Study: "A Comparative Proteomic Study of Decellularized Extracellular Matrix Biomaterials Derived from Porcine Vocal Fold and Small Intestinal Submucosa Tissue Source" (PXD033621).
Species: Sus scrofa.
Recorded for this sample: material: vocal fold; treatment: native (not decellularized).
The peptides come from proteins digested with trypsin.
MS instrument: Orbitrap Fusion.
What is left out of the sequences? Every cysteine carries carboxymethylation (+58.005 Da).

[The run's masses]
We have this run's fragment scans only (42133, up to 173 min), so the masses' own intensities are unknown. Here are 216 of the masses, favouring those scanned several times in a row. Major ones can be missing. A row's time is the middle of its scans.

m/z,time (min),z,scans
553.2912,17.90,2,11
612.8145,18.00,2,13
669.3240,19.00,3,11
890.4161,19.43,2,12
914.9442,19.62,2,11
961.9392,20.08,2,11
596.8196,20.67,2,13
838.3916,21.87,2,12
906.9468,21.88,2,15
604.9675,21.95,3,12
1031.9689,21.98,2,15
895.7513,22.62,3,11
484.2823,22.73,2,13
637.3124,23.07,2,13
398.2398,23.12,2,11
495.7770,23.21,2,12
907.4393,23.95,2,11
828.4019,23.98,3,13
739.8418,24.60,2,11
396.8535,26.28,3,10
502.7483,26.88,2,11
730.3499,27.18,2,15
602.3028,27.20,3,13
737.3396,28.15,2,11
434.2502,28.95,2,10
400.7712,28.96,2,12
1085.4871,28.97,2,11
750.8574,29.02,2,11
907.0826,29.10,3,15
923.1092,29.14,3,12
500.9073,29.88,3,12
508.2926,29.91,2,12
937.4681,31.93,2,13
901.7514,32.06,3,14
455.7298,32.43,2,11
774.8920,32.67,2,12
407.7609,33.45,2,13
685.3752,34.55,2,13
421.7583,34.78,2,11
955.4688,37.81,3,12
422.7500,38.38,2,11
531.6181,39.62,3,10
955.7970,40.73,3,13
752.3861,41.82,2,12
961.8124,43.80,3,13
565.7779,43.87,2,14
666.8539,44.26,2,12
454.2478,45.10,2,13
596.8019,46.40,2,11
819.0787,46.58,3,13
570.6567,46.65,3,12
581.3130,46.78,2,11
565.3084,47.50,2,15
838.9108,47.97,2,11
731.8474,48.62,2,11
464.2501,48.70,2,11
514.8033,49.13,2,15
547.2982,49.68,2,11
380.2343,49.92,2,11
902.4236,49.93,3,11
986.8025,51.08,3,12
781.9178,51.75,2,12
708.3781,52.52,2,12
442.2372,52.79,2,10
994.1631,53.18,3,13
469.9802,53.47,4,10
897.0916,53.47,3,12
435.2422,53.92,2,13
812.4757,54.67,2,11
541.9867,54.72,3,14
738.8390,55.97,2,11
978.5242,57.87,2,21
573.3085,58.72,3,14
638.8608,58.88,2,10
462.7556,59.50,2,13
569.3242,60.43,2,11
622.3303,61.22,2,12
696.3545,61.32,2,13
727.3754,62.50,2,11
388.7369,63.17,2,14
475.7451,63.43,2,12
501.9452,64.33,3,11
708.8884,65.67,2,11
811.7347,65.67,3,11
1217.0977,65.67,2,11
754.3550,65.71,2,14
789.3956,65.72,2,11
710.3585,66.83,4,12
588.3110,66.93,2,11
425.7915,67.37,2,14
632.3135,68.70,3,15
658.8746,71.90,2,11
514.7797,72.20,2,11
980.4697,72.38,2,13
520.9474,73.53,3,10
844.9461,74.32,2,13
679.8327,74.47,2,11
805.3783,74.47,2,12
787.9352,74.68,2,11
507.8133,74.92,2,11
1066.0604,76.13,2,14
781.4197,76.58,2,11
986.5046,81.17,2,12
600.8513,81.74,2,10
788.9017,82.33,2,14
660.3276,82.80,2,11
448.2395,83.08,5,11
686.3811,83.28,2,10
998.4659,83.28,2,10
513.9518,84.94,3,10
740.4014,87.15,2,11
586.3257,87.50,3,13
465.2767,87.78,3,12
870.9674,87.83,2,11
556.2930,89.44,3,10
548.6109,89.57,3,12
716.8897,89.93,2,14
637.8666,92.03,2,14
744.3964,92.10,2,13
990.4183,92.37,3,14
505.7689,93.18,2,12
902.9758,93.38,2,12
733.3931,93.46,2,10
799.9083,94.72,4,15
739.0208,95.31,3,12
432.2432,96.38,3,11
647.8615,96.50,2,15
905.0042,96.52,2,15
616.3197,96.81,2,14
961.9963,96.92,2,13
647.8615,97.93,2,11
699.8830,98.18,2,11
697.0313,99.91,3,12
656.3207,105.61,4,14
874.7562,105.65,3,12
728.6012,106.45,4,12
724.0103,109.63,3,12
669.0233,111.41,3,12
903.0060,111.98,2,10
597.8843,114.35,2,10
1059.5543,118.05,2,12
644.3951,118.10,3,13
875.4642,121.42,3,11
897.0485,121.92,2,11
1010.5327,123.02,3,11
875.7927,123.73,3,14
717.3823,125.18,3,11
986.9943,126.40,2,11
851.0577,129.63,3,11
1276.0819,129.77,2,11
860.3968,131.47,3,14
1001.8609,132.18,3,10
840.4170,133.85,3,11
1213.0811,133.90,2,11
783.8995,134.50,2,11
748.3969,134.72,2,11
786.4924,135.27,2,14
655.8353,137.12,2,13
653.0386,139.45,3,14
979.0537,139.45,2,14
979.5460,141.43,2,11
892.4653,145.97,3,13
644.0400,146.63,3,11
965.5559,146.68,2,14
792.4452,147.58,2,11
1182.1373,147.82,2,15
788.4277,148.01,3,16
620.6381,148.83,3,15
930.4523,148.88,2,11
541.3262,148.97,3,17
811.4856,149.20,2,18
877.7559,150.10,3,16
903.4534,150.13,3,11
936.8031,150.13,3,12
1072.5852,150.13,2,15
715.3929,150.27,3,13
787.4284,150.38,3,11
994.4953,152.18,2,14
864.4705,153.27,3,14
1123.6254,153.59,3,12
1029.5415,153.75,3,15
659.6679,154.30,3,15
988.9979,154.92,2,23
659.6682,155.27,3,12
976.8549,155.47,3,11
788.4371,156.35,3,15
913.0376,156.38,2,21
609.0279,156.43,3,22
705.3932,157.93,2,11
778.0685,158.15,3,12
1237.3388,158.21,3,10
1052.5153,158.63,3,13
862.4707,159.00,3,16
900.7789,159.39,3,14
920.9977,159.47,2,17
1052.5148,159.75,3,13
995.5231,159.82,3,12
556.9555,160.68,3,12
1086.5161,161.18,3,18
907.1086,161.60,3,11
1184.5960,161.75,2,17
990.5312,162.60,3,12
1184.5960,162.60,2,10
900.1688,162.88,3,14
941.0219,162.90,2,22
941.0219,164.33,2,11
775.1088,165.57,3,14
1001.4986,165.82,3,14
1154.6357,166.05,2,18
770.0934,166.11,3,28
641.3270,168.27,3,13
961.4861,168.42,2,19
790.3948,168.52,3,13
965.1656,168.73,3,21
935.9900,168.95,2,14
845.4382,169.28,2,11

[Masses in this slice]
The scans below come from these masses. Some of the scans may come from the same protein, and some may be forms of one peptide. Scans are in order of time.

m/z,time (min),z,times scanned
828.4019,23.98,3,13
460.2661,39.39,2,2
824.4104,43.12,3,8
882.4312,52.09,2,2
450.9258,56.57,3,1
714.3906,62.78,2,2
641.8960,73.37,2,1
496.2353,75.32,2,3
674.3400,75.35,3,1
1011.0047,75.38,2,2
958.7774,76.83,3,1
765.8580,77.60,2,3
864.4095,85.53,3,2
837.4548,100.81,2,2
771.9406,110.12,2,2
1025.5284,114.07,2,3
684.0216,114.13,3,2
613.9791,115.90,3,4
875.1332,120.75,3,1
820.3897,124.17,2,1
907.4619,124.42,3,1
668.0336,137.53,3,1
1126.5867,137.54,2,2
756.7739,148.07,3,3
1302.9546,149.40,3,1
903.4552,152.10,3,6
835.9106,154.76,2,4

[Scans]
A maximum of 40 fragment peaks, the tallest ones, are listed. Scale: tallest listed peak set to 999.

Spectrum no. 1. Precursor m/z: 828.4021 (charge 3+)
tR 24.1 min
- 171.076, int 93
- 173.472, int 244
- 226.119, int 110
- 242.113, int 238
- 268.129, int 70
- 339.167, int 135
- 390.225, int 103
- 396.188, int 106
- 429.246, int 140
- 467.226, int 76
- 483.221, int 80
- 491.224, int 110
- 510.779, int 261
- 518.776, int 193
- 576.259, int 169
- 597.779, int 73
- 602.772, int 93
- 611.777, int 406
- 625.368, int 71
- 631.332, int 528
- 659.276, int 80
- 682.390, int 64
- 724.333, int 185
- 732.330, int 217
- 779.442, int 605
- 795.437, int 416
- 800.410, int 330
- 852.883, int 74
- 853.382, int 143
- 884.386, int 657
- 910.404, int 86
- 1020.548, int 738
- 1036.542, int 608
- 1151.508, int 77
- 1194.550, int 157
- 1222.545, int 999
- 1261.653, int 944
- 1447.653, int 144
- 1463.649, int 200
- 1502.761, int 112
Top candidate: not identified

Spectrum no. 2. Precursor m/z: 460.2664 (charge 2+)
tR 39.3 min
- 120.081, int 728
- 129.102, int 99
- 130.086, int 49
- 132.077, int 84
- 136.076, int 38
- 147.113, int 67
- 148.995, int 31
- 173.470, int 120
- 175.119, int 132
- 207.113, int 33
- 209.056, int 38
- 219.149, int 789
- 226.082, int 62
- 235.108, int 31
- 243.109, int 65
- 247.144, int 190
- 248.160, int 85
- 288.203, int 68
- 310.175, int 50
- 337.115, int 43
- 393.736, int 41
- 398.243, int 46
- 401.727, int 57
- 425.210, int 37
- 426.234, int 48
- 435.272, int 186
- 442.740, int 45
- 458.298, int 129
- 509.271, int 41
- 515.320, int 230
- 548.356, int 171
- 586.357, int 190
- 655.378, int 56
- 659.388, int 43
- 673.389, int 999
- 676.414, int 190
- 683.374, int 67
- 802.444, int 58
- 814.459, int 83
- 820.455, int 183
Top candidate: VFSAGPLTK
ID confidence: 99%
Protein: Prenylcysteine oxidase 1 (A0A8D0SAL8)
Identified fragments:
147.113  y1
248.160  y2
458.298  y4
515.320  y5
586.357  y6
673.389  y7
820.455  y8
247.144  b2
129.102  y1-H2O
130.086  y1-NH3
655.378  y7-H2O
802.444  y8-H2O
401.727  y8-H2O 2+
219.149  a2
207.113  internal FS-CO
235.108  internal FS
120.081  Imm-F

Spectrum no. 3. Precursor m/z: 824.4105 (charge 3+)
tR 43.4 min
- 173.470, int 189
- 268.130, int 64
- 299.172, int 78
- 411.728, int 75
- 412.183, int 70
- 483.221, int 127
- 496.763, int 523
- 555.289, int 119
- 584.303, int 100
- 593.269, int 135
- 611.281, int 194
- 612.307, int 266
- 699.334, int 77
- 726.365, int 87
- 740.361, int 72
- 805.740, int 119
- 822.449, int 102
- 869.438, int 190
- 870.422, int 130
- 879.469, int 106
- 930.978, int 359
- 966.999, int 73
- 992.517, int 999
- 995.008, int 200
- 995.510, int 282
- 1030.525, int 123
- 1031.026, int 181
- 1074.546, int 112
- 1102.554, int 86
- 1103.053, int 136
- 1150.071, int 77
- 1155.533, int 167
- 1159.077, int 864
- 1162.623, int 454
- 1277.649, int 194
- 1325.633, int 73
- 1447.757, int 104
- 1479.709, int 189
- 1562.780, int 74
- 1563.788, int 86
Top candidate: YFVEETVEVIRNNGSRLQCR via the M+1 peak
ID confidence: 25%
Identified fragments:
1031.026  y17 2+
869.438  b15 2+
995.008  b17-H2O 2+
995.510  b17-NH3 2+

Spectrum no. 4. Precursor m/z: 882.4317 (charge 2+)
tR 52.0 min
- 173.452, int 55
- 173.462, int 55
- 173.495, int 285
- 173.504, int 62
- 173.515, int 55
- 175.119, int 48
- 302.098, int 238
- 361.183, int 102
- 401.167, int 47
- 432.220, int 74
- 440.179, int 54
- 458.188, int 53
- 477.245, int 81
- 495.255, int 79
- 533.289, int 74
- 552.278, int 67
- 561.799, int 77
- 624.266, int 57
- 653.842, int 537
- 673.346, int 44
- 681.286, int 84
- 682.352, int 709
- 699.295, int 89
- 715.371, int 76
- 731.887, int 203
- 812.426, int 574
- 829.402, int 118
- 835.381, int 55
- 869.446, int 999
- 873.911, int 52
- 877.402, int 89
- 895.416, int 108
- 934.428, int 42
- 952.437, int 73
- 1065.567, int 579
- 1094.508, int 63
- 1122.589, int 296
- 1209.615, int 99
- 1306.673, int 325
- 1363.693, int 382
Top candidate: none found

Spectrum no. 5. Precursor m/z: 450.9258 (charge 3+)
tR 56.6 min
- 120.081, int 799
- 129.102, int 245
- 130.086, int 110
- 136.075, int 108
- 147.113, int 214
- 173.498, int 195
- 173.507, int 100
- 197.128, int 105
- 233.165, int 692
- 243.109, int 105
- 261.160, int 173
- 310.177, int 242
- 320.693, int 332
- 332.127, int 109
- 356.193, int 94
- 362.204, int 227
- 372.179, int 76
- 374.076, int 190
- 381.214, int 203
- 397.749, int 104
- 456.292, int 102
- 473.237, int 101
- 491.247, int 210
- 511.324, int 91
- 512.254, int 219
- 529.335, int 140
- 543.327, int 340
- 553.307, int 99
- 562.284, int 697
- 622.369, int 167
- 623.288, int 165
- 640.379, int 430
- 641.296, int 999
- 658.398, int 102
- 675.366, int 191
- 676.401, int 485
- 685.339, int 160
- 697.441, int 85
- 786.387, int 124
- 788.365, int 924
Top candidate: KLLSSFLAESQK
ID confidence: 99%
Protein: Acyl-CoA thioesterase 9 (ACOT9, A0A8W4FG64)
Identified fragments:
147.113  y1
362.204  y3
491.247  y4
562.284  y5
675.366  y6
529.335  b5
676.401  b6
129.102  y1-H2O
130.086  y1-NH3
473.237  y4-H2O
511.324  b5-H2O
658.398  b6-H2O
120.081  Imm-F
Probable co-eluting peptide: NQLEEVPSALPR (3+, m/z 451.58): b2 243.109, b3 356.193, y4 456.292, y5 543.327, y6 640.379

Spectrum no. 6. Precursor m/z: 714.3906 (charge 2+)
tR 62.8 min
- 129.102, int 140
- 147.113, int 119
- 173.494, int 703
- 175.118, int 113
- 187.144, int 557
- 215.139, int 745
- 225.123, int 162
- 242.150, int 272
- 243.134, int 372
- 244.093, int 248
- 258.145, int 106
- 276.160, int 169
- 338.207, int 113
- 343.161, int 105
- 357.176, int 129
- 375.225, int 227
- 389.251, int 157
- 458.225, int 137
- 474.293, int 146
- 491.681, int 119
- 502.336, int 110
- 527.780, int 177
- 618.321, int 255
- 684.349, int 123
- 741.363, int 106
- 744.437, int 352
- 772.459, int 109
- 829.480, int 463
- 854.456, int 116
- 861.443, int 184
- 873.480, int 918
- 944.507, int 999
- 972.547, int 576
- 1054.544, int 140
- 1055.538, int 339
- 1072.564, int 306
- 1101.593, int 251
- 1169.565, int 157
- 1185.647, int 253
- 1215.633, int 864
Top candidate: EILQDGGLQVVEK
ID confidence: 99%
Protein: D-3-phosphoglycerate dehydrogenase (PHGDH, A5GFY8)
Identified fragments:
147.113  y1
375.225  y3
474.293  y4
772.459  y7
829.480  y8
944.507  y9
1072.564  y10
1185.647  y11
243.134  b2
129.102  y1-H2O
258.145  y2-H2O
1054.544  y10-H2O
1055.538  y10-NH3
527.780  y10-H2O 2+
225.123  b2-H2O
338.207  b3-H2O
215.139  a2
242.150  internal LQ
244.093  internal QD
343.161  internal DGGL
357.176  internal LQD

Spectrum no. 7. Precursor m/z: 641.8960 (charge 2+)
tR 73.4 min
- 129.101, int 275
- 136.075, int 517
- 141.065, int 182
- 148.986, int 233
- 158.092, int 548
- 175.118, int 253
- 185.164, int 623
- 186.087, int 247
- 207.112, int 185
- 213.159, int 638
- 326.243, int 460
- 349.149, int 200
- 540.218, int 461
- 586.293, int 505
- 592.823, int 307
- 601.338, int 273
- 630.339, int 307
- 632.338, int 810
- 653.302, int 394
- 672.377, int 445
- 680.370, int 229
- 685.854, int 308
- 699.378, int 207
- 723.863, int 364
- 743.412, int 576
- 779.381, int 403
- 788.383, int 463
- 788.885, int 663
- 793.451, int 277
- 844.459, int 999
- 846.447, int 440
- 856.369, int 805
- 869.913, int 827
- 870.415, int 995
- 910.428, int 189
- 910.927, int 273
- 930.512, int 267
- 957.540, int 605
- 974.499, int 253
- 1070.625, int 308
Top candidate: VIILTAAAQGIGR
ID confidence: 99%
Protein: Dehydrogenase/reductase SDR family member 6 (BDH2, A0A8D1NLI5)
Identified fragments:
175.118  y1
601.338  y6
672.377  y7
743.412  y8
844.459  y9
957.540  y10
1070.625  y11
213.159  b2
326.243  b3
158.092  y1-NH3
185.164  a2
Probable co-eluting peptide: VPLQFLPNEAR (2+, m/z 642.36): y5 586.293, y6 699.378, y7 846.447, y8 974.499

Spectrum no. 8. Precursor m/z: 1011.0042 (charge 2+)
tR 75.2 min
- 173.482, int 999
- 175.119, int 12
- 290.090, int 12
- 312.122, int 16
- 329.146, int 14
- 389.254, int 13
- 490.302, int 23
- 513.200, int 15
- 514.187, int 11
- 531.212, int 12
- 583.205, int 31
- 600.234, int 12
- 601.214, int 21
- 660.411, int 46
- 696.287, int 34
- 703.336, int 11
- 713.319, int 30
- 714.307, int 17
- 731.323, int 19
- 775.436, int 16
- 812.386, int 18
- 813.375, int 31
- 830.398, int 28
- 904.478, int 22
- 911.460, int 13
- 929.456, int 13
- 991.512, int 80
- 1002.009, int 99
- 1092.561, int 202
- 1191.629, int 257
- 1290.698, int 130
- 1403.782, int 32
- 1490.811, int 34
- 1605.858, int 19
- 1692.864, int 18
Top candidate: QAESDSLVVTSEDGITTIR
ID confidence: 99%
Protein: Enoyl-CoA delta isomerase 2 (A0A4X1SLN2)
Identified fragments:
175.119  y1
389.254  y3
490.302  y4
660.411  y6
775.436  y7
904.478  y8
991.512  y9
1092.561  y10
1191.629  y11
1290.698  y12
1403.782  y13
1490.811  y14
1605.858  y15
1692.864  y16
911.460  y17 2+
329.146  b3
531.212  b5
731.323  b7
830.398  b8
929.456  b9
312.122  b3-NH3
513.200  b5-H2O
514.187  b5-NH3
600.234  b6-H2O
601.214  b6-NH3
713.319  b7-H2O
714.307  b7-NH3
812.386  b8-H2O
813.375  b8-NH3
1002.009  parent-H2O 2+

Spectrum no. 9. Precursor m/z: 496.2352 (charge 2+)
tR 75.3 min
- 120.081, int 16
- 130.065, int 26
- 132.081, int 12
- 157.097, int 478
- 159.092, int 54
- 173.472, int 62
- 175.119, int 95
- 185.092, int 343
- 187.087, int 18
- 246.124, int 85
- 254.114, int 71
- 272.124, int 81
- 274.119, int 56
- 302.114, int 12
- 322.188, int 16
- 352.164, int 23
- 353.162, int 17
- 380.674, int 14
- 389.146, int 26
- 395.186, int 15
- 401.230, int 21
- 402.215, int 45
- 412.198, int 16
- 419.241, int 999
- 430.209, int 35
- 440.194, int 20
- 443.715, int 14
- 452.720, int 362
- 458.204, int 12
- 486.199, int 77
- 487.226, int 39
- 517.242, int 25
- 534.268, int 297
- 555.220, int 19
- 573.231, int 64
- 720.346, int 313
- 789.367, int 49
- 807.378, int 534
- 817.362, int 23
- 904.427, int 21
Top candidate: SPSWDPFR
ID confidence: 99%
Protein: Heat shock protein beta-1 (HSPB1, Q5S1U1)
Identified fragments:
175.119  y1
322.188  y2
419.241  y3
534.268  y4
720.346  y5
807.378  y6
904.427  y7
452.720  y7 2+
185.092  b2
272.124  b3
458.204  b4
573.231  b5
401.230  y3-H2O
402.215  y3-NH3
517.242  y4-NH3
352.164  y5-NH3 2+
789.367  y6-H2O
395.186  y6-H2O 2+
443.715  y7-H2O 2+
254.114  b3-H2O
440.194  b4-H2O
555.220  b5-H2O
157.097  a2
430.209  a4
487.226  parent-H2O 2+
246.124  internal SW-CO
274.119  internal SW
302.114  internal WD
389.146  internal SWD
486.199  internal PSWD
120.081  Imm-F
159.092  Imm-W

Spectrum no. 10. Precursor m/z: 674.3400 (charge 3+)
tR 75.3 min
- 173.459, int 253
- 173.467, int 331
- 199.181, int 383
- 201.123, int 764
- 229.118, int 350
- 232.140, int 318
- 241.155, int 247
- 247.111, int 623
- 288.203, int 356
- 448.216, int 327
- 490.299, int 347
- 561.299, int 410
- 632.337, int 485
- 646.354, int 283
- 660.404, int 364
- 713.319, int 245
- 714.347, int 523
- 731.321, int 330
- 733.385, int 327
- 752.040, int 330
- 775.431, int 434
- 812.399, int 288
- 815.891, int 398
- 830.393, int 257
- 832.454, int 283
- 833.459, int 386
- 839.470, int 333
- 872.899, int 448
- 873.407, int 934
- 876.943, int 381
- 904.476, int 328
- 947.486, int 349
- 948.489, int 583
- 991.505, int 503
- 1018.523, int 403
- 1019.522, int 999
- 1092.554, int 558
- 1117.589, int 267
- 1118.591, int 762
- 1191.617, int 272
The same neutral mass as scan 8, in a different charge state and at about the same time. Shared peaks include that scan's b8, y4, y6, y7, y8, y9, y10 and y11.
Top candidate: QAESDSLVVTSEDGITTIR
ID confidence: 99%
Protein: Enoyl-CoA delta isomerase 2 (A0A4X1SLN2)
Identified fragments:
288.203  y2
490.299  y4
660.404  y6
775.431  y7
904.476  y8
991.505  y9
1092.554  y10
1191.617  y11
731.321  b7
830.393  b8
Probable co-eluting peptide: EVVADSVWVDVK (2+, m/z 673.35): b2 229.118, y5 646.354, y7 832.454, y8 947.486, y9 1018.523, y10 1117.589

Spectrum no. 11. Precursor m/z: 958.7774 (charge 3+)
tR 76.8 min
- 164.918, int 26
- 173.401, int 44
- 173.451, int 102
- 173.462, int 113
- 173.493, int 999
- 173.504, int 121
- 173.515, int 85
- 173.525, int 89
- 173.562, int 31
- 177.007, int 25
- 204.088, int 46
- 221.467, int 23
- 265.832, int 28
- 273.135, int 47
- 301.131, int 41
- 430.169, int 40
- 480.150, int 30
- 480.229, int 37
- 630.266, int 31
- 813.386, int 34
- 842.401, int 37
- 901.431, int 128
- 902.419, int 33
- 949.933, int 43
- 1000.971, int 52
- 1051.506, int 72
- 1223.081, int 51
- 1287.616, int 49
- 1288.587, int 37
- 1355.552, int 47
Top candidate: NWETEITAQPDGGKVENCAALAGAAN(+0.98)GK
ID confidence: 45%
Lower-ranked matches: NWETEITAQPDGGKVEN(+0.98)CAALAGAANGK [10%]
The doubt is over which residue is modified.
Protein: C-type lectin domain family 3 member B (CLEC3B, A0A4X1TEJ3), if the peptide is right
Identified fragments under the best match:
901.431  y19 2+
1000.971  y21 2+
1051.506  y22 2+
1223.081  y25 2+
1287.616  y26 2+
301.131  b2
430.169  b3
273.135  a2

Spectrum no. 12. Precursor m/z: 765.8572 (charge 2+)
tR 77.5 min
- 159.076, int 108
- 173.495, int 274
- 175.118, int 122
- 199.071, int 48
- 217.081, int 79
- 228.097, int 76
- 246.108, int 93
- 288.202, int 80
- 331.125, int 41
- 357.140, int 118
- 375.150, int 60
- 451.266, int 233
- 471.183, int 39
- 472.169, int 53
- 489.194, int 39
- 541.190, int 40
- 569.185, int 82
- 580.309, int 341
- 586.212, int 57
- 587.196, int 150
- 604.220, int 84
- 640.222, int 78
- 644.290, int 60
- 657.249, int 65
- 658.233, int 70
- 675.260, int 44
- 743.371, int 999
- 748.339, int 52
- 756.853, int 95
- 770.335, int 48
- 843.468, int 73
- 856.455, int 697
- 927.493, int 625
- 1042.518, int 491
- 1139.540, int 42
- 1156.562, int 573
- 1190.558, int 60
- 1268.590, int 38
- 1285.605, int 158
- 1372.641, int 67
Top candidate: TGSENDALYEYLR
ID confidence: 99%
Protein: C-type lectin domain family 3 member B (CLEC3B, A0A4X1TEJ3)
Identified fragments:
175.118  y1
288.202  y2
451.266  y3
580.309  y4
743.371  y5
856.455  y6
927.493  y7
1042.518  y8
1156.562  y9
1285.605  y10
1372.641  y11
159.076  b2
246.108  b3
375.150  b4
489.194  b5
604.220  b6
675.260  b7
1139.540  y9-NH3
228.097  b3-H2O
357.140  b4-H2O
471.183  b5-H2O
472.169  b5-NH3
586.212  b6-H2O
587.196  b6-NH3
657.249  b7-H2O
658.233  b7-NH3
770.335  b8-H2O
756.853  parent-H2O 2+
199.071  internal SE-H2O
217.081  internal SE
331.125  internal SEN

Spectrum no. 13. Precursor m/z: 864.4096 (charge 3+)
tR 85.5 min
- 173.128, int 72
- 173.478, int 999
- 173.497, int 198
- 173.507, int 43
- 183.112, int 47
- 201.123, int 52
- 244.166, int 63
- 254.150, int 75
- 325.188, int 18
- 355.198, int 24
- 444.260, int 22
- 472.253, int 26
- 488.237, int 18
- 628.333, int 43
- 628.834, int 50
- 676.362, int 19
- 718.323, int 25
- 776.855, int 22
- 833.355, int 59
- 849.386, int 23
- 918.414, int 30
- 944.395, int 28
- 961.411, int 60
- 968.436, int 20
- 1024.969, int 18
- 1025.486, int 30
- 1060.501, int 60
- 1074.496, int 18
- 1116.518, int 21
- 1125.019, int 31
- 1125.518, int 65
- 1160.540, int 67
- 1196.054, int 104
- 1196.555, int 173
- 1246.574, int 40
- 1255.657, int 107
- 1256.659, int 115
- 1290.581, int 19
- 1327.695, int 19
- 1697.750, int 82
Top candidate: VTAAEALTHPYFESLQDTEDEPK
ID confidence: 99%
Protein: Mitogen-activated protein kinase (MAPK12, A0A8D1B2L6)
Identified fragments:
244.166  y2
488.237  y4
718.323  y6
833.355  y7
961.411  y8
1074.496  y9
1290.581  y11
1697.750  y14
849.386  y14 2+
968.436  y16 2+
1024.969  y17 2+
1060.501  y18 2+
1125.019  y19 2+
1160.540  y20 2+
1196.054  y21 2+
1246.574  y22 2+
201.123  b2
355.198  y3-H2O
944.395  y8-NH3
1116.518  y19-NH3 2+
183.112  b2-H2O
254.150  b3-H2O
325.188  b4-H2O
173.128  a2
1125.518  y19 2+ isotope
1196.555  y21 2+ isotope

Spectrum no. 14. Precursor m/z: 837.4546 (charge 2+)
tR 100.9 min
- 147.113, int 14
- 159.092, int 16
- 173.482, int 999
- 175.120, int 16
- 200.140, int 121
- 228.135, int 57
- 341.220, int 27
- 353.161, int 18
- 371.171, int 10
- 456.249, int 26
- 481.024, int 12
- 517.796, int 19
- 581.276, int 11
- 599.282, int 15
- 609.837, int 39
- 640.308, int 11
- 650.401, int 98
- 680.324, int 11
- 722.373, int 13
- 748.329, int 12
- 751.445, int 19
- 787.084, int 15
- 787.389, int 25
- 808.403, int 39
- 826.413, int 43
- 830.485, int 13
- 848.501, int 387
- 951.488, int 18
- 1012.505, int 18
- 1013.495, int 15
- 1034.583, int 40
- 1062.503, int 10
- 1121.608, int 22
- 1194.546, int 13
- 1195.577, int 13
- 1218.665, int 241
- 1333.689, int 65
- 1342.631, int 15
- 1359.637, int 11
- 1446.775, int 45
Top candidate: NILDPSWPTPPPALR
ID confidence: 99%
Protein: Unconventional myosin-Ic (MYO1C, A0A8D0UZV8)
Identified fragments:
175.120  y1
650.401  y6
751.445  y7
848.501  y8
1034.583  y9
517.796  y9 2+
1121.608  y10
1218.665  y11
609.837  y11 2+
1333.689  y12
1446.775  y13
228.135  b2
341.220  b3
456.249  b4
826.413  b7
830.485  y8-H2O
808.403  b7-H2O
200.140  a2
353.161  internal PSW-H2O
371.171  internal PSW
159.092  Imm-W

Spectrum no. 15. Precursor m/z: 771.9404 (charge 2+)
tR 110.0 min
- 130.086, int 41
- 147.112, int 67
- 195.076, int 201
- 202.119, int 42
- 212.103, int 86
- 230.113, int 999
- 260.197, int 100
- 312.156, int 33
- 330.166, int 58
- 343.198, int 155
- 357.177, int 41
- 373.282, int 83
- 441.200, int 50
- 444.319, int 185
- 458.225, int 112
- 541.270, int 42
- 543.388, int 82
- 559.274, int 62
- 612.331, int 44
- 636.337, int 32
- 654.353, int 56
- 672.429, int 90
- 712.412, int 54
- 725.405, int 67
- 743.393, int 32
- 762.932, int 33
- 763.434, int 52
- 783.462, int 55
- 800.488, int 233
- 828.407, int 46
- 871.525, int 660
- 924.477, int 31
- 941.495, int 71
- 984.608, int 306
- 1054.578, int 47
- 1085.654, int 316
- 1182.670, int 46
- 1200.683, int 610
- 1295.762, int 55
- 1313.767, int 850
Top candidate: TQLDTLAQEVALLK
ID confidence: 99%
Protein: C-type lectin domain family 3 member B (CLEC3B, A0A4X1TEJ3)
Identified fragments:
147.112  y1
260.197  y2
373.282  y3
444.319  y4
543.388  y5
672.429  y6
800.488  y7
871.525  y8
984.608  y9
1085.654  y10
1200.683  y11
1313.767  y12
230.113  b2
343.198  b3
458.225  b4
559.274  b5
743.393  b7
130.086  y1-NH3
783.462  y7-NH3
1182.670  y11-H2O
1295.762  y12-H2O
712.412  y13-H2O 2+
212.103  b2-H2O
441.200  b4-NH3
654.353  b6-H2O
202.119  a2
762.932  parent-H2O 2+
763.434  parent-NH3 2+
312.156  internal LDT-H2O
330.166  internal LDT
357.177  internal QLD

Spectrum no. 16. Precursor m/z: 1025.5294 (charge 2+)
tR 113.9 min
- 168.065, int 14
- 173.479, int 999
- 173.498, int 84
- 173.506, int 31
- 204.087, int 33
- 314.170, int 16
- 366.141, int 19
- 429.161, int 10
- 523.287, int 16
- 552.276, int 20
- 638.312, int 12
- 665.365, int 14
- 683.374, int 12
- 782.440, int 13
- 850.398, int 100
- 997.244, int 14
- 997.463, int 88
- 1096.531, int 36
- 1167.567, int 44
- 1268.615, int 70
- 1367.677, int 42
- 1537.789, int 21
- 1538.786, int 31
Top candidate: EALAQGLVTAVFPDDTFQK
ID confidence: 99%
Protein: Enoyl-CoA delta isomerase 2 (A0A4X1SLN2)
Identified fragments:
523.287  y4
638.312  y5
850.398  y7
997.463  y8
1096.531  y9
1167.567  y10
1268.615  y11
1367.677  y12
1537.789  y14
314.170  b3
683.374  b7
782.440  b8
552.276  b6-H2O
665.365  b7-H2O
429.161  internal PDDT
1538.786  y14 isotope

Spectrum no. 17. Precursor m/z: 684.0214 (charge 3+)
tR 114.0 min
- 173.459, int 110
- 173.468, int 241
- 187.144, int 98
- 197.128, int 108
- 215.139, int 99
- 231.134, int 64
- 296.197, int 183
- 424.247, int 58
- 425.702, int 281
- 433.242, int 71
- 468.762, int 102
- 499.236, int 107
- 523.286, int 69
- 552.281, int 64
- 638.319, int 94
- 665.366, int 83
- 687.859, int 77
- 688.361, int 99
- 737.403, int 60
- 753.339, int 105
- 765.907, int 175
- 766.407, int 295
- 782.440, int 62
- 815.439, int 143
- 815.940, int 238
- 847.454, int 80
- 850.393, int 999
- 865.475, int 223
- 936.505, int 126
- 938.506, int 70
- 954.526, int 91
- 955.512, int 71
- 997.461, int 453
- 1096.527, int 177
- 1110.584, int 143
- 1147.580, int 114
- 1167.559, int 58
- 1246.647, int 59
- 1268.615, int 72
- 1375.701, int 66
The same neutral mass as scan 16, in a different charge state and at about the same time. Shared peaks include that scan's b8, y4, y5, y7, y8, y9, y10 and y11.
Top candidate: EALAQGLVTAVFPDDTFQK
ID confidence: 90%
Protein: Enoyl-CoA delta isomerase 2 (A0A4X1SLN2)
Identified fragments:
523.286  y4
638.319  y5
753.339  y6
850.393  y7
425.702  y7 2+
997.461  y8
499.236  y8 2+
1096.527  y9
1167.559  y10
1268.615  y11
782.440  b8
954.526  b10
552.281  b6-H2O
665.366  b7-H2O
865.475  b9-H2O
936.505  b10-H2O

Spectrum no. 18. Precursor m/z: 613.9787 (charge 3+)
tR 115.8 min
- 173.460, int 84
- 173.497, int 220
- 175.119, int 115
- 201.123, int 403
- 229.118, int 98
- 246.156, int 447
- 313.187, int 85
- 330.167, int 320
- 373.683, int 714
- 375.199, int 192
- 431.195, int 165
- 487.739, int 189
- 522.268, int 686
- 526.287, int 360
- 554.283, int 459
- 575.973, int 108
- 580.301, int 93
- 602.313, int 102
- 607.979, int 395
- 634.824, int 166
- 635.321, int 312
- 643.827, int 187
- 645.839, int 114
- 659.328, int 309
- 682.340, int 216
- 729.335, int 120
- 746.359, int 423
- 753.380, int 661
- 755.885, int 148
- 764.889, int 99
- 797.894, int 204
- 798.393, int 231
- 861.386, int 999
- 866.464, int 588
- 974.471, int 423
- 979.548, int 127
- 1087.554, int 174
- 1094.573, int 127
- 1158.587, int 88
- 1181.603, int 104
Top candidate: CP(+15.99)TQFPLILWHPSAR
ID confidence: 20%
Lower-ranked matches: CPTQFP(+15.99)LILWHPSAR [20%]
The doubt is over which residue is modified.
Protein: Protein Niban 2 (A0A480IMC0), if the peptide is right
Identified fragments under the best match:
175.119  y1
246.156  y2
753.380  y6
866.464  y7
979.548  y8
861.386  b7
974.471  b8
1087.554  b9
797.894  b13 2+
607.979  parent-H2O 3+
798.393  b13 2+ isotope

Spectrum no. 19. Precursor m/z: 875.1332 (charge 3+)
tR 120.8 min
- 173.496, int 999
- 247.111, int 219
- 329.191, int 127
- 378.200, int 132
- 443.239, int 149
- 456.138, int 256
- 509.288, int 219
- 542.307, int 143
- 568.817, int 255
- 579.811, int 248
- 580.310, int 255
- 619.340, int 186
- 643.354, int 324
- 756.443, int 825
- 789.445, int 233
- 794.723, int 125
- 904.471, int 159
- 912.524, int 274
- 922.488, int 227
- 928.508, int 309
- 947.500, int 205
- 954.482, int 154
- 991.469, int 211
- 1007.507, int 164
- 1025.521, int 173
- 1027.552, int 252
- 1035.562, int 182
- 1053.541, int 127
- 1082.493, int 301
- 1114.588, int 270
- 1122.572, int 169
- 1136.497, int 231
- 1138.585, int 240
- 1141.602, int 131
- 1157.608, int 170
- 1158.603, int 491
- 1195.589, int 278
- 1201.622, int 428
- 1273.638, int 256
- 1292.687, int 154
Top candidate: GLGPIEEDTILVIDPNSAAVLQSSGK
ID confidence: 90%
Protein: Peptidyl-glycine alpha-amidating monooxygenase (A0A8D0WNX0)
Identified fragments:
378.200  y4
619.340  y6
789.445  y8
947.500  y10
1158.603  y12
579.811  y12 2+
1273.638  y13
1025.521  b10
1138.585  b11
1141.602  y12-NH3
1007.507  b10-H2O
580.310  y12 2+ isotope
Probable co-eluting peptide: IPADVDPLTITSSLSSDGVLTVNGPR (3+, m/z 875.46): y3 329.191, y4 443.239, y5 542.307, y6 643.354, y9 912.524, b9 922.488, y10 1027.552, y11 1114.588, y12 1201.622

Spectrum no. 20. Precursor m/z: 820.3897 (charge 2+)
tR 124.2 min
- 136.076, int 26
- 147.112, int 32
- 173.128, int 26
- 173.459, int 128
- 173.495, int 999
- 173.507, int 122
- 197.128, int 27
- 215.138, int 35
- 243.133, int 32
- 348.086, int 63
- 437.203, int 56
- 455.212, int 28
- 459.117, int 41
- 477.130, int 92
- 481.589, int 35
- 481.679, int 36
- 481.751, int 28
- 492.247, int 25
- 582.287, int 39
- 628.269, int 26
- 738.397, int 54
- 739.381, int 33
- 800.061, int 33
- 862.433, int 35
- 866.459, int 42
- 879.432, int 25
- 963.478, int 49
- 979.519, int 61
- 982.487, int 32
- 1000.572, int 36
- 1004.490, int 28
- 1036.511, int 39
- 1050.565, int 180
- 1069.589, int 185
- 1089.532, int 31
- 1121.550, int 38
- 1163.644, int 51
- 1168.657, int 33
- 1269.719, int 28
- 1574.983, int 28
Top candidate: CGEEIAIQFVDMVK
ID confidence: 99%
Protein: D-3-phosphoglycerate dehydrogenase (PHGDH, A5GFY8)
Identified fragments:
147.112  y1
492.247  y4
738.397  y6
866.459  y7
979.519  y8
1050.565  y9
1163.644  y10
348.086  b3
477.130  b4
481.751  y8-NH3 2+
459.117  b4-H2O

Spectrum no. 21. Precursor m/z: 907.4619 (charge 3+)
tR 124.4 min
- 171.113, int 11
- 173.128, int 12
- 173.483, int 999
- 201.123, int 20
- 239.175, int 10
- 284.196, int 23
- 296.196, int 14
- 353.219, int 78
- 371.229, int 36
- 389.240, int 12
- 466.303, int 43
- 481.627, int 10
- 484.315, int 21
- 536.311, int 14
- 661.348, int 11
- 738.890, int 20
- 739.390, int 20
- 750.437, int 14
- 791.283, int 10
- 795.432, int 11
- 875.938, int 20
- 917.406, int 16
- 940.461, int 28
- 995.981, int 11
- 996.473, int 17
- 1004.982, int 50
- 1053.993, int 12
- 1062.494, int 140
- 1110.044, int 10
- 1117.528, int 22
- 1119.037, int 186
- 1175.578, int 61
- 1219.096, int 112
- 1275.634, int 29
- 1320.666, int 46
Top candidate: GIISILDEECLRPGEATDLTFLEK
ID confidence: 99%
Protein: Unconventional myosin-Ic (MYO1C, A0A8D0UZV8)
Identified fragments:
389.240  y3
536.311  y4
750.437  y6
1320.666  y12
738.890  y13 2+
795.432  y14 2+
875.938  y15 2+
940.461  y16 2+
1004.982  y17 2+
1062.494  y18 2+
1119.037  y19 2+
1175.578  y20 2+
1219.096  y21 2+
1275.634  y22 2+
171.113  b2
284.196  b3
371.229  b4
484.315  b5
995.981  y17-H2O 2+
996.473  y17-NH3 2+
353.219  b4-H2O
466.303  b5-H2O
173.128  internal IS-CO
201.123  internal IS
739.390  y13 2+ isotope

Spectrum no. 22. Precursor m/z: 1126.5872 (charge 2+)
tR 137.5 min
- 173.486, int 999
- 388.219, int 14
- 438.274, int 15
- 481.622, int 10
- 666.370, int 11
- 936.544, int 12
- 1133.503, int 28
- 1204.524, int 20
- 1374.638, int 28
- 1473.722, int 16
Top candidate: LDLPINLVGLAPLCENMPSGK
ID confidence: 90%
Protein: Cytosol aminopeptidase (LAP3, P28839)
Identified fragments:
388.219  y4
1133.503  y10
1204.524  y11
1374.638  y13
1473.722  y14
666.370  b6

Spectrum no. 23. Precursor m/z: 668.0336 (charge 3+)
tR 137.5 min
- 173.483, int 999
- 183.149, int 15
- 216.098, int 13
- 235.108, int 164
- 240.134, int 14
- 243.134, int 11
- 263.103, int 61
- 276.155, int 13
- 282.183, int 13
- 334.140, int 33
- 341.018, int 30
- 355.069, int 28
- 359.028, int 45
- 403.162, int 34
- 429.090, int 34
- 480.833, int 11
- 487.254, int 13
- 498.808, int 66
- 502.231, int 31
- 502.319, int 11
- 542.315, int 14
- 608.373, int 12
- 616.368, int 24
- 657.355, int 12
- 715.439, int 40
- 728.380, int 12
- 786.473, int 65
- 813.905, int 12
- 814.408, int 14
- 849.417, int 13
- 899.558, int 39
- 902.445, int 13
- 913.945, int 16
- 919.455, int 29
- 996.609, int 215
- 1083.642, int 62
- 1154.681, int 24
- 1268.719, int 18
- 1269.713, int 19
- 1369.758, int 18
Top candidate: DFASVLTNASPLAVNLLEK
ID confidence: 99%
Protein: Mitogen-activated protein kinase (MAPK12, A0A8D1B2L6)
Identified fragments:
276.155  y2
502.319  y4
616.368  y5
715.439  y6
786.473  y7
899.558  y8
996.609  y9
498.808  y9 2+
1083.642  y10
1154.681  y11
1268.719  y12
1369.758  y13
263.103  b2
334.140  b3
919.455  b9
403.162  b4-H2O
502.231  b5-H2O
235.108  a2
216.098  internal TN
243.134  internal LE
282.183  internal PLA
608.373  internal PLAVNL
1269.713  y12 isotope

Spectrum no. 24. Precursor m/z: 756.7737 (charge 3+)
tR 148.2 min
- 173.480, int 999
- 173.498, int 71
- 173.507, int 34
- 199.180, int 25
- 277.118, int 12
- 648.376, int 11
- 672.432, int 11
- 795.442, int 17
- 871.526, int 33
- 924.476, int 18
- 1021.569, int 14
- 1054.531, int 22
Top candidate: ILEELKTQLDTLAQEVALLK
ID confidence: 60%
Protein: C-type lectin domain family 3 member B (CLEC3B, A0A4X1TEJ3), if the peptide is right
Identified fragments:
672.432  y6
871.526  y8
1021.569  y18 2+
648.376  y12-H2O 2+
199.180  a2

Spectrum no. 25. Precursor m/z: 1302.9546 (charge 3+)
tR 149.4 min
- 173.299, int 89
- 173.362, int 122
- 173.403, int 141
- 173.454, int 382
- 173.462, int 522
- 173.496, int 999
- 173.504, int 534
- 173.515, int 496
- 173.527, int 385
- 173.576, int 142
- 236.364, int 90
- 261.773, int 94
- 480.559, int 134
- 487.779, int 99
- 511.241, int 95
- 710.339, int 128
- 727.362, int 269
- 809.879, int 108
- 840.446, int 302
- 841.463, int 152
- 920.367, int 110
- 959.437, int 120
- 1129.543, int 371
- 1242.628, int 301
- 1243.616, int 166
Top candidate: QIQDLEIPSVEVDPCGDAQAAAEGAVLGLYEYDELK
ID confidence: 60%
Protein: Cytosol aminopeptidase (LAP3, P28839), if the peptide is right
Identified fragments:
959.437  y7
1129.543  y9
1242.628  y10
727.362  b6
840.446  b7
710.339  b6-NH3

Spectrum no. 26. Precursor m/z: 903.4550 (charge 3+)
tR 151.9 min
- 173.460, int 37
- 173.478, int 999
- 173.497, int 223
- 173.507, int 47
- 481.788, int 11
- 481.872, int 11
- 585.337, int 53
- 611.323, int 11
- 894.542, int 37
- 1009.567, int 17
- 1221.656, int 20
Top candidate: VLLSICSLLCDPNPDDPLVPEIAR
ID confidence: 60%
Protein: Ubiquitin conjugating enzyme E2 D3 (A0A8D1Y5Y1), if the peptide is right
Identified fragments:
585.337  y5
894.542  y8
1009.567  y9
1221.656  y11
611.323  y11 2+

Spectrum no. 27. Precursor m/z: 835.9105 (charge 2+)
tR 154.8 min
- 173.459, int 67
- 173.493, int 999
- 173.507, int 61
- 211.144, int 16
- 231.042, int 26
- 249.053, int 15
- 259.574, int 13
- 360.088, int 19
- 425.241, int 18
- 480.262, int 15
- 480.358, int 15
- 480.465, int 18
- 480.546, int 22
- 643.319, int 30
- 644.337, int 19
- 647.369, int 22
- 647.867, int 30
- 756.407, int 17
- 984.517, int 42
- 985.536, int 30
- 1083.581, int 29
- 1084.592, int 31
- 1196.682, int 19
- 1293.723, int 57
Top candidate: CSEPLVDLIYFWK
ID confidence: 99%
Protein: LIM and cysteine-rich domains protein 1 (LMCD1, Q5PXT2)
Identified fragments:
480.262  y3
643.319  y4
756.407  y5
984.517  y7
1083.581  y8
1196.682  y9
1293.723  y10
647.369  y10 2+
249.053  b2
231.042  b2-H2O
360.088  b3-H2O
647.867  y10 2+ isotope
1084.592  y8 isotope

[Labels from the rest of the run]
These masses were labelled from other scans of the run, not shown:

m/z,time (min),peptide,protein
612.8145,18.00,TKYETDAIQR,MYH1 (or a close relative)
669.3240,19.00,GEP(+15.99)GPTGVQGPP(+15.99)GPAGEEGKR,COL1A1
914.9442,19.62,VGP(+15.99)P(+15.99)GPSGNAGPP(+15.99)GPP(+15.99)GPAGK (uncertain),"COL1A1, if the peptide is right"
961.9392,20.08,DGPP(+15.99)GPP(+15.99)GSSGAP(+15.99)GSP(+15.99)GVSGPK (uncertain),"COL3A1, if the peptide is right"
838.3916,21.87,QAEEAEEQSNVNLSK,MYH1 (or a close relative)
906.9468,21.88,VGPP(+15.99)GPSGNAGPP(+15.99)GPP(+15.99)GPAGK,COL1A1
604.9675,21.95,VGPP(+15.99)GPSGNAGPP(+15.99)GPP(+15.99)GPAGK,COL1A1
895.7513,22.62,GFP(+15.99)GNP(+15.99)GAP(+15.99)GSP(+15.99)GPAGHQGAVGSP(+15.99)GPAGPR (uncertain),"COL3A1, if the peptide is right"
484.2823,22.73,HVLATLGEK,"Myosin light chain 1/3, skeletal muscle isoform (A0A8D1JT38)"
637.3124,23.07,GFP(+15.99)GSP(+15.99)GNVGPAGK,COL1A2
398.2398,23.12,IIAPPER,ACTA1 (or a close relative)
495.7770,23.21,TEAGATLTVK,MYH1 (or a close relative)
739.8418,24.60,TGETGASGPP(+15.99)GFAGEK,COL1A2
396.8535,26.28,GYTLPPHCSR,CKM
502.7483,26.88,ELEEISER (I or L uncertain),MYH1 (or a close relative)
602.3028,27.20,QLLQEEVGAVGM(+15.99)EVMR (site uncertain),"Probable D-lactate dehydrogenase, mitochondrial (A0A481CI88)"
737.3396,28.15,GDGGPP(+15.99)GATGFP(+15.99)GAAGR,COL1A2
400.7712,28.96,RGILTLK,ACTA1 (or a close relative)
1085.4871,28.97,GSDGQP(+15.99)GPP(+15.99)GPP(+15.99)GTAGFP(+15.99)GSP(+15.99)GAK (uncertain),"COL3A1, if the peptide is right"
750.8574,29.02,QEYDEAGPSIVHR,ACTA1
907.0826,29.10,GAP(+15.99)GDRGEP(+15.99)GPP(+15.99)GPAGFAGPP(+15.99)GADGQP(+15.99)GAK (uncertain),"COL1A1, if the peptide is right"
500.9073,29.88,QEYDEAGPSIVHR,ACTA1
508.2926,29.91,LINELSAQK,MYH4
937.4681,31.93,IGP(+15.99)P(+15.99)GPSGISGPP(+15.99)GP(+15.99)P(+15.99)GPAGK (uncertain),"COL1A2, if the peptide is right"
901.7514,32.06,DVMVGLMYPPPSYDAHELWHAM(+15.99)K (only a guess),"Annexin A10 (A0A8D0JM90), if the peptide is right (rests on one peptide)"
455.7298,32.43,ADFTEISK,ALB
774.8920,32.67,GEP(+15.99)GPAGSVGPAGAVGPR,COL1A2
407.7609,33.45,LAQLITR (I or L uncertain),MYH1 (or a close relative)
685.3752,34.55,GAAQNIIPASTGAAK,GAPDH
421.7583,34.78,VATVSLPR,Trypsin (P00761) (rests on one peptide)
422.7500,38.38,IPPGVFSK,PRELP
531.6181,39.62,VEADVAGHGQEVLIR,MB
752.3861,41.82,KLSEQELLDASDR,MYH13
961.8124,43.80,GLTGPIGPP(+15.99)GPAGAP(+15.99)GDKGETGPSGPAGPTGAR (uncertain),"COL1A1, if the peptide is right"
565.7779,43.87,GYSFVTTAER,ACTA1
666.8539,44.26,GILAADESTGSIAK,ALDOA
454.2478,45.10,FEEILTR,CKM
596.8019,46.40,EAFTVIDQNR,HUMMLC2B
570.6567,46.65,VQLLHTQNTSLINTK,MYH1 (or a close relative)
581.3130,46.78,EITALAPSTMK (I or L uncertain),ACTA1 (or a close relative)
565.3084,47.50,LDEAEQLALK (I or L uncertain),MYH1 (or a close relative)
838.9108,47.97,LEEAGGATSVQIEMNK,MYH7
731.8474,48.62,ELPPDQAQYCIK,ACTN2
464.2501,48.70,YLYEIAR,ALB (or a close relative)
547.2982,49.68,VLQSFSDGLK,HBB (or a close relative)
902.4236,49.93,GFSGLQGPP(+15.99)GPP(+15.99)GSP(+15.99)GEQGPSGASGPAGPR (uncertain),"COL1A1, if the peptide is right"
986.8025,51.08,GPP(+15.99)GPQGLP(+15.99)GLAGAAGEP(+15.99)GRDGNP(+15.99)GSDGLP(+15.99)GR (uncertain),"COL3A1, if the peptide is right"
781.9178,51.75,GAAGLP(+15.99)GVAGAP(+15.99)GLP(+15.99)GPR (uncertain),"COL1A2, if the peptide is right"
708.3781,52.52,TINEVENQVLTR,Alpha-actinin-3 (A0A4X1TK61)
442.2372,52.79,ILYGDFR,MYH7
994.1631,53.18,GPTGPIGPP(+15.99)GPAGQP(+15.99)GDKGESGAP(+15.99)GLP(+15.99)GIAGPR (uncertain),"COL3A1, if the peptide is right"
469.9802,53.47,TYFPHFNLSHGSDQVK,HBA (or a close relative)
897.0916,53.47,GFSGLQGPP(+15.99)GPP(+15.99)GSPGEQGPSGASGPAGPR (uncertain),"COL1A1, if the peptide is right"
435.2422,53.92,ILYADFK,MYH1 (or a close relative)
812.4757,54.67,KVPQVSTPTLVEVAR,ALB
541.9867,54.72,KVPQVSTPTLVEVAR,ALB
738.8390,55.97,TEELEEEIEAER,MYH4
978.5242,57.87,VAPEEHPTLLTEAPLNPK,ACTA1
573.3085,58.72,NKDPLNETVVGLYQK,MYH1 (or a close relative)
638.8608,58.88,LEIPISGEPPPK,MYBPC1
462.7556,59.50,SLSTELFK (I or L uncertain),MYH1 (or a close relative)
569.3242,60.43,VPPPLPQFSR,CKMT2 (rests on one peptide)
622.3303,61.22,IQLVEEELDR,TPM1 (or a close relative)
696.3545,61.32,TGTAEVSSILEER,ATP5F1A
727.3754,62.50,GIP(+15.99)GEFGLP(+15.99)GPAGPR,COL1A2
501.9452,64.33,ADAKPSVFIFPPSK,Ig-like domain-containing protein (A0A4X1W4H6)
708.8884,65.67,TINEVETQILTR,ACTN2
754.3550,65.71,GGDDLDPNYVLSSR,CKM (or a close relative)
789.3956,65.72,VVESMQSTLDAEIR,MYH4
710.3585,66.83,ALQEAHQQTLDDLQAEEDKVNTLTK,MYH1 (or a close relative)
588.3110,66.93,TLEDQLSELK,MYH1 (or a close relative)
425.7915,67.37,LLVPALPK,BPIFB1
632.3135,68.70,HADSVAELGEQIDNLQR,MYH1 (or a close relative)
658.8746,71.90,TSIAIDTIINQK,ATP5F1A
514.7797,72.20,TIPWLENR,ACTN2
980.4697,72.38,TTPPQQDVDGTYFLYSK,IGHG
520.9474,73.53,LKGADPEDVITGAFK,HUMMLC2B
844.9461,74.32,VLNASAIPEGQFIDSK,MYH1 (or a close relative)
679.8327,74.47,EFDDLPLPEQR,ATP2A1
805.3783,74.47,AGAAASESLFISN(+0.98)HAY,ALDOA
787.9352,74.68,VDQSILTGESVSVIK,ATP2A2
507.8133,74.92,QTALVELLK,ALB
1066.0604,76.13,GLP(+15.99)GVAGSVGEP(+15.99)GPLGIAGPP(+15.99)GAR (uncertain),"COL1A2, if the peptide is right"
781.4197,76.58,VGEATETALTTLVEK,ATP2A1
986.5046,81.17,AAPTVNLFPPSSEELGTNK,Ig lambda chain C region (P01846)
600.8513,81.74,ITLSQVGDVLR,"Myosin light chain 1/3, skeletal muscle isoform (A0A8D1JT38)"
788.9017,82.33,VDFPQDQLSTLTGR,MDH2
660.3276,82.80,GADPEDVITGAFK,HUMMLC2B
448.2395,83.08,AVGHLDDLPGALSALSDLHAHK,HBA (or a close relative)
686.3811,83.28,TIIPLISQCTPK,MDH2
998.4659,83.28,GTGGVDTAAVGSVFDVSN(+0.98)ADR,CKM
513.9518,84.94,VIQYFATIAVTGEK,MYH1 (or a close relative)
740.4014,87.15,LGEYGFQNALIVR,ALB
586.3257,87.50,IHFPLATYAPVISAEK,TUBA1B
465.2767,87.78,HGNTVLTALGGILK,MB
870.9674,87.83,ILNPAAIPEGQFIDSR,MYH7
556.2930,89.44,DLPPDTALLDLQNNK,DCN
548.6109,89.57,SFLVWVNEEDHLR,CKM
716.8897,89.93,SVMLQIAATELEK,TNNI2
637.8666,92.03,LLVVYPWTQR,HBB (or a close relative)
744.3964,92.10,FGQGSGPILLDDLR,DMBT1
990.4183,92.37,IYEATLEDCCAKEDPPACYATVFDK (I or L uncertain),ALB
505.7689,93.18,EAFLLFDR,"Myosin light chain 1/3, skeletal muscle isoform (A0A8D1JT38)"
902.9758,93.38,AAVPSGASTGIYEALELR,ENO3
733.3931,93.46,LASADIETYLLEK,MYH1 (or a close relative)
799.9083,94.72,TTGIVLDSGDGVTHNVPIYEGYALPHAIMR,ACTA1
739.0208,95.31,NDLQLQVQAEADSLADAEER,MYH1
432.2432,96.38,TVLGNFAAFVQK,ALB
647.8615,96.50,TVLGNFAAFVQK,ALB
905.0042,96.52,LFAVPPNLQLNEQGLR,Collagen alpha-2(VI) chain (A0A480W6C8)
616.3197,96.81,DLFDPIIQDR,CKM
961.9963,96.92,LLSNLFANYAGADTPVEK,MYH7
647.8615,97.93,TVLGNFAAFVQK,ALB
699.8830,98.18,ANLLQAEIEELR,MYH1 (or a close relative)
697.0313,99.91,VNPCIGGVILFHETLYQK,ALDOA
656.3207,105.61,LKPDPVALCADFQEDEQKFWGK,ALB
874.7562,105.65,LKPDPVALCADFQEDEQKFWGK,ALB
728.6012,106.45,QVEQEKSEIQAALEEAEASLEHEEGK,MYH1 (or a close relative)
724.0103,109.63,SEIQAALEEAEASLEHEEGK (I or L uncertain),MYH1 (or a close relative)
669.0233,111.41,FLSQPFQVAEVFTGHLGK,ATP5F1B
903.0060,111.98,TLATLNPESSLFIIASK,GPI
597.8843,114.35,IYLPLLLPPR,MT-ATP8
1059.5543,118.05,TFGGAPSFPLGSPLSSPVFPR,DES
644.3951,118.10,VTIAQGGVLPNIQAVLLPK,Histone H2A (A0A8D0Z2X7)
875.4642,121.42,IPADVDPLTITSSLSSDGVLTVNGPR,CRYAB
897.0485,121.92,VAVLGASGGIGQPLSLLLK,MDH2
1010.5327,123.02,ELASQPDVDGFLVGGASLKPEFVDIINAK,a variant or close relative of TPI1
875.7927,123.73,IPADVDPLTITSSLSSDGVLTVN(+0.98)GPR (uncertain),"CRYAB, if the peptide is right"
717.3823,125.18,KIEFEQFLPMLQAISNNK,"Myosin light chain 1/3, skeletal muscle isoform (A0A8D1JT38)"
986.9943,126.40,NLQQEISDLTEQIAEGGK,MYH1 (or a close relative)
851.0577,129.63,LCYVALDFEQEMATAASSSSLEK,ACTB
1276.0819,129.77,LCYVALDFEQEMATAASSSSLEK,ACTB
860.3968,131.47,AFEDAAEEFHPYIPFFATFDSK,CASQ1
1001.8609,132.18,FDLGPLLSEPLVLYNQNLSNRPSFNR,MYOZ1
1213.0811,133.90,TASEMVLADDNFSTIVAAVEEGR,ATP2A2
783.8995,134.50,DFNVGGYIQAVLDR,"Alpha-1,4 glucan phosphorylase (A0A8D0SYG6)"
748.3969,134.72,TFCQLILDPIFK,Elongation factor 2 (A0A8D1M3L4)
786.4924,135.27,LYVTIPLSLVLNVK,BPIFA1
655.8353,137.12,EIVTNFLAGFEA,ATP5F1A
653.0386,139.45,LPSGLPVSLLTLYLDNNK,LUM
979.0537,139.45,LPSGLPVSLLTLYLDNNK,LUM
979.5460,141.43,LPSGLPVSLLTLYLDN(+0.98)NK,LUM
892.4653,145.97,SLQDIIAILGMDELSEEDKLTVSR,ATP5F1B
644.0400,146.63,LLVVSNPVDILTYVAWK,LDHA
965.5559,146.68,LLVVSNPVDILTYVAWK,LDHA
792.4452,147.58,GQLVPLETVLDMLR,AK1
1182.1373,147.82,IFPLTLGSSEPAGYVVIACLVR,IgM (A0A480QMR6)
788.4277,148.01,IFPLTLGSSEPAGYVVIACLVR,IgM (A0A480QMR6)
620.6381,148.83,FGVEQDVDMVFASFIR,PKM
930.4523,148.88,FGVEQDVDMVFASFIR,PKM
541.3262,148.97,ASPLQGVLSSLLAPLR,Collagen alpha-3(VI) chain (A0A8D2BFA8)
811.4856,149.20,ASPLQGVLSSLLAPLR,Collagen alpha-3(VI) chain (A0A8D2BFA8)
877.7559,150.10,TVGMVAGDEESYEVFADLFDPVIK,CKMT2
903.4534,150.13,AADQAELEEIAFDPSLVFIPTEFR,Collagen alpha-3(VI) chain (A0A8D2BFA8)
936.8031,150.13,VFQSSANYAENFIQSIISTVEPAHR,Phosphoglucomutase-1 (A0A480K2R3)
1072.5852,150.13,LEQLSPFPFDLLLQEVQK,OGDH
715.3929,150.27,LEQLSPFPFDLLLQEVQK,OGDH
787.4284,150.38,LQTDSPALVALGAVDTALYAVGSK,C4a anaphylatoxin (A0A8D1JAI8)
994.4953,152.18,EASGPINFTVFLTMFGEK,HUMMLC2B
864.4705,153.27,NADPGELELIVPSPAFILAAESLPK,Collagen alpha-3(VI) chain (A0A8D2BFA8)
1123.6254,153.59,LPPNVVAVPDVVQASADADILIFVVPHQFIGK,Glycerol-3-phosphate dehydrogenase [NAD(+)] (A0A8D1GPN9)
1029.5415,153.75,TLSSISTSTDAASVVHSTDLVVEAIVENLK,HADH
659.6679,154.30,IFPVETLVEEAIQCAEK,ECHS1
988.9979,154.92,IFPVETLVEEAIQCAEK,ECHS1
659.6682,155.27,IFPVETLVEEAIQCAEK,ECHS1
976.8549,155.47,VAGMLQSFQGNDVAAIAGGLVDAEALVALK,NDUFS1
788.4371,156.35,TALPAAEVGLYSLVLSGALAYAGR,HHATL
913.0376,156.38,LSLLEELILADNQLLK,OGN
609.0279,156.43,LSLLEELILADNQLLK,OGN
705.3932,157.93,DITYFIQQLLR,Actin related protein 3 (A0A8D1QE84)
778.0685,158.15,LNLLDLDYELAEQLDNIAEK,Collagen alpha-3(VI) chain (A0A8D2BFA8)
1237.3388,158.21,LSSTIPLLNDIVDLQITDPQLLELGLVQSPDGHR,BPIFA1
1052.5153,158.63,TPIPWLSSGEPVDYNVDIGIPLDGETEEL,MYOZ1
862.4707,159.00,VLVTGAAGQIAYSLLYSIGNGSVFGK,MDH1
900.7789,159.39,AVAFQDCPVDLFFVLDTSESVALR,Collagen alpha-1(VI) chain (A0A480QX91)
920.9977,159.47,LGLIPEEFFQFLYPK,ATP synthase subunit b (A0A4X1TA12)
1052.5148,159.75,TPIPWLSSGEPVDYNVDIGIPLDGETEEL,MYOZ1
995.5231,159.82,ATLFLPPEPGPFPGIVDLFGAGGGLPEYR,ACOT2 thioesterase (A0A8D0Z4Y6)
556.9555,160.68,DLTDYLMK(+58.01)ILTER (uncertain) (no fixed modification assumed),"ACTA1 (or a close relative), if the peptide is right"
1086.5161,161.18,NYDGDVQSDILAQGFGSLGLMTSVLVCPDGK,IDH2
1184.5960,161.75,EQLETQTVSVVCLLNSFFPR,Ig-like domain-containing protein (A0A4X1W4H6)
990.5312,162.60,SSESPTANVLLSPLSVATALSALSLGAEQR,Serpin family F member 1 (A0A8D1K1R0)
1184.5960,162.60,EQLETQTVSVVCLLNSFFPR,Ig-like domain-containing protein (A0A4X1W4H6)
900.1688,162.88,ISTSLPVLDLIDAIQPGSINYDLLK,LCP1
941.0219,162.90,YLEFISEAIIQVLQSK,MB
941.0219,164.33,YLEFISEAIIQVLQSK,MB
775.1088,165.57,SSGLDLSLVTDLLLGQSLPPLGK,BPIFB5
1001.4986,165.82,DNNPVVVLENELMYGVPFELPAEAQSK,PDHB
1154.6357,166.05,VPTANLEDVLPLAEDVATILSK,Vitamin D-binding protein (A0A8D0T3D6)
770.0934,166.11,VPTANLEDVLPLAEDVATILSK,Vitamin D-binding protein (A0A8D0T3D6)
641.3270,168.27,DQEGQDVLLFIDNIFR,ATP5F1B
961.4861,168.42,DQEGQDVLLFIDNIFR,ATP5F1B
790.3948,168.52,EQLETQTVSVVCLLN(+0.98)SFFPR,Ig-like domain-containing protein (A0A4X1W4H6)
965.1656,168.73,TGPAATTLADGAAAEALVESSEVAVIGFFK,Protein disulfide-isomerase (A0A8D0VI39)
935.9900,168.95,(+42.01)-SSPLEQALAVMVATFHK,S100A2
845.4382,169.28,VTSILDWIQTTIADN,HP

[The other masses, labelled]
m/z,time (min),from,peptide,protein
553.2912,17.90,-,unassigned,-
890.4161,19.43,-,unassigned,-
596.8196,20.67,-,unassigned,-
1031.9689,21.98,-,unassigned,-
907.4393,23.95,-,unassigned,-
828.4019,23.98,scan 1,unassigned,-
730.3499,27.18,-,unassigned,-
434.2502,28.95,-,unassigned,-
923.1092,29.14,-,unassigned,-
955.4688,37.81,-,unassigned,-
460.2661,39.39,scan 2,VFSAGPLTK,Prenylcysteine oxidase 1 (A0A8D0SAL8)
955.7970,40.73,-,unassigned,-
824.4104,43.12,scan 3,YFVEETVEVIRNNGSRLQCR via the M+1 peak (only a guess),-
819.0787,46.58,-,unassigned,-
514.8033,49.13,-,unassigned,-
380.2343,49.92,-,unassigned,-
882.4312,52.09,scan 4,unassigned,-
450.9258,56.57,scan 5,KLLSSFLAESQK,ACOT9
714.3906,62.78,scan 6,EILQDGGLQVVEK,PHGDH
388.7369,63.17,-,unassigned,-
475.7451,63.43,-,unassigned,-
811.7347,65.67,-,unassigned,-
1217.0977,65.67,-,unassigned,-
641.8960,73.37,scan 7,VIILTAAAQGIGR,BDH2
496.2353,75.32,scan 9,SPSWDPFR,HSPB1
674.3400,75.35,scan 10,QAESDSLVVTSEDGITTIR,Enoyl-CoA delta isomerase 2 (A0A4X1SLN2)
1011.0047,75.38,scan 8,QAESDSLVVTSEDGITTIR,Enoyl-CoA delta isomerase 2 (A0A4X1SLN2)
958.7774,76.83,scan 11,NWETEITAQPDGGKVENCAALAGAAN(+0.98)GK (only a guess),"CLEC3B, if the peptide is right"
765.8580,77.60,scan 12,TGSENDALYEYLR,CLEC3B
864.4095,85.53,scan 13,VTAAEALTHPYFESLQDTEDEPK,MAPK12
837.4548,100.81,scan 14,NILDPSWPTPPPALR,MYO1C
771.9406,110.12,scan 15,TQLDTLAQEVALLK,CLEC3B
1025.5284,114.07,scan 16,EALAQGLVTAVFPDDTFQK,Enoyl-CoA delta isomerase 2 (A0A4X1SLN2)
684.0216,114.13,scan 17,EALAQGLVTAVFPDDTFQK,Enoyl-CoA delta isomerase 2 (A0A4X1SLN2)
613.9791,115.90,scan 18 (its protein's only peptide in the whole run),CP(+15.99)TQFPLILWHPSAR (only a guess),"Protein Niban 2 (A0A480IMC0), if the peptide is right (rests on one peptide)"
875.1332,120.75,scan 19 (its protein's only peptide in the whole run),GLGPIEEDTILVIDPNSAAVLQSSGK,Peptidyl-glycine alpha-amidating monooxygenase (A0A8D0WNX0) (rests on one peptide)
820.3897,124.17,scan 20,CGEEIAIQFVDMVK,PHGDH
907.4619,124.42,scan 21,GIISILDEECLRPGEATDLTFLEK,MYO1C
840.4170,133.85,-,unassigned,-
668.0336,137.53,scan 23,DFASVLTNASPLAVNLLEK,MAPK12
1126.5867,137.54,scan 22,LDLPINLVGLAPLCENMPSGK,LAP3
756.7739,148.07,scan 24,ILEELKTQLDTLAQEVALLK (uncertain),"CLEC3B, if the peptide is right"
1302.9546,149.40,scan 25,QIQDLEIPSVEVDPCGDAQAAAEGAVLGLYEYDELK (uncertain),"LAP3, if the peptide is right"
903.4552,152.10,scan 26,VLLSICSLLCDPNPDDPLVPEIAR (uncertain),"Ubiquitin conjugating enzyme E2 D3 (A0A8D1Y5Y1), if the peptide is right"
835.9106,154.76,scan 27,CSEPLVDLIYFWK,LMCD1
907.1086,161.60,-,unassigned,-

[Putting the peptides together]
- Scans 6 and 20: 2 peptides of D-3-phosphoglycerate dehydrogenase (PHGDH, A5GFY8). These scans cover residues 21-33 and 295-308 of its 533 residues.
- Scans 8, 10, 16 and 17: 2 peptides of Enoyl-CoA delta isomerase 2 (A0A4X1SLN2). These scans cover residues 157-175 and 331-349 of its 415 residues.
- Scans 12 and 15: 2 peptides of C-type lectin domain family 3 member B (CLEC3B, A0A4X1TEJ3). These scans cover residues 49-62 and 110-122 of its 202 residues. Scans 11 and 24 may belong here too.
- Scans 13 and 23: 2 peptides of Mitogen-activated protein kinase (MAPK12, A0A8D1B2L6). These scans cover residues 414-432 and 442-464 of its 509 residues.
- Scans 14 and 21: 2 peptides of Unconventional myosin-Ic (MYO1C, A0A8D0UZV8). These scans cover residues 489-512 and 827-841 of its 1067 residues.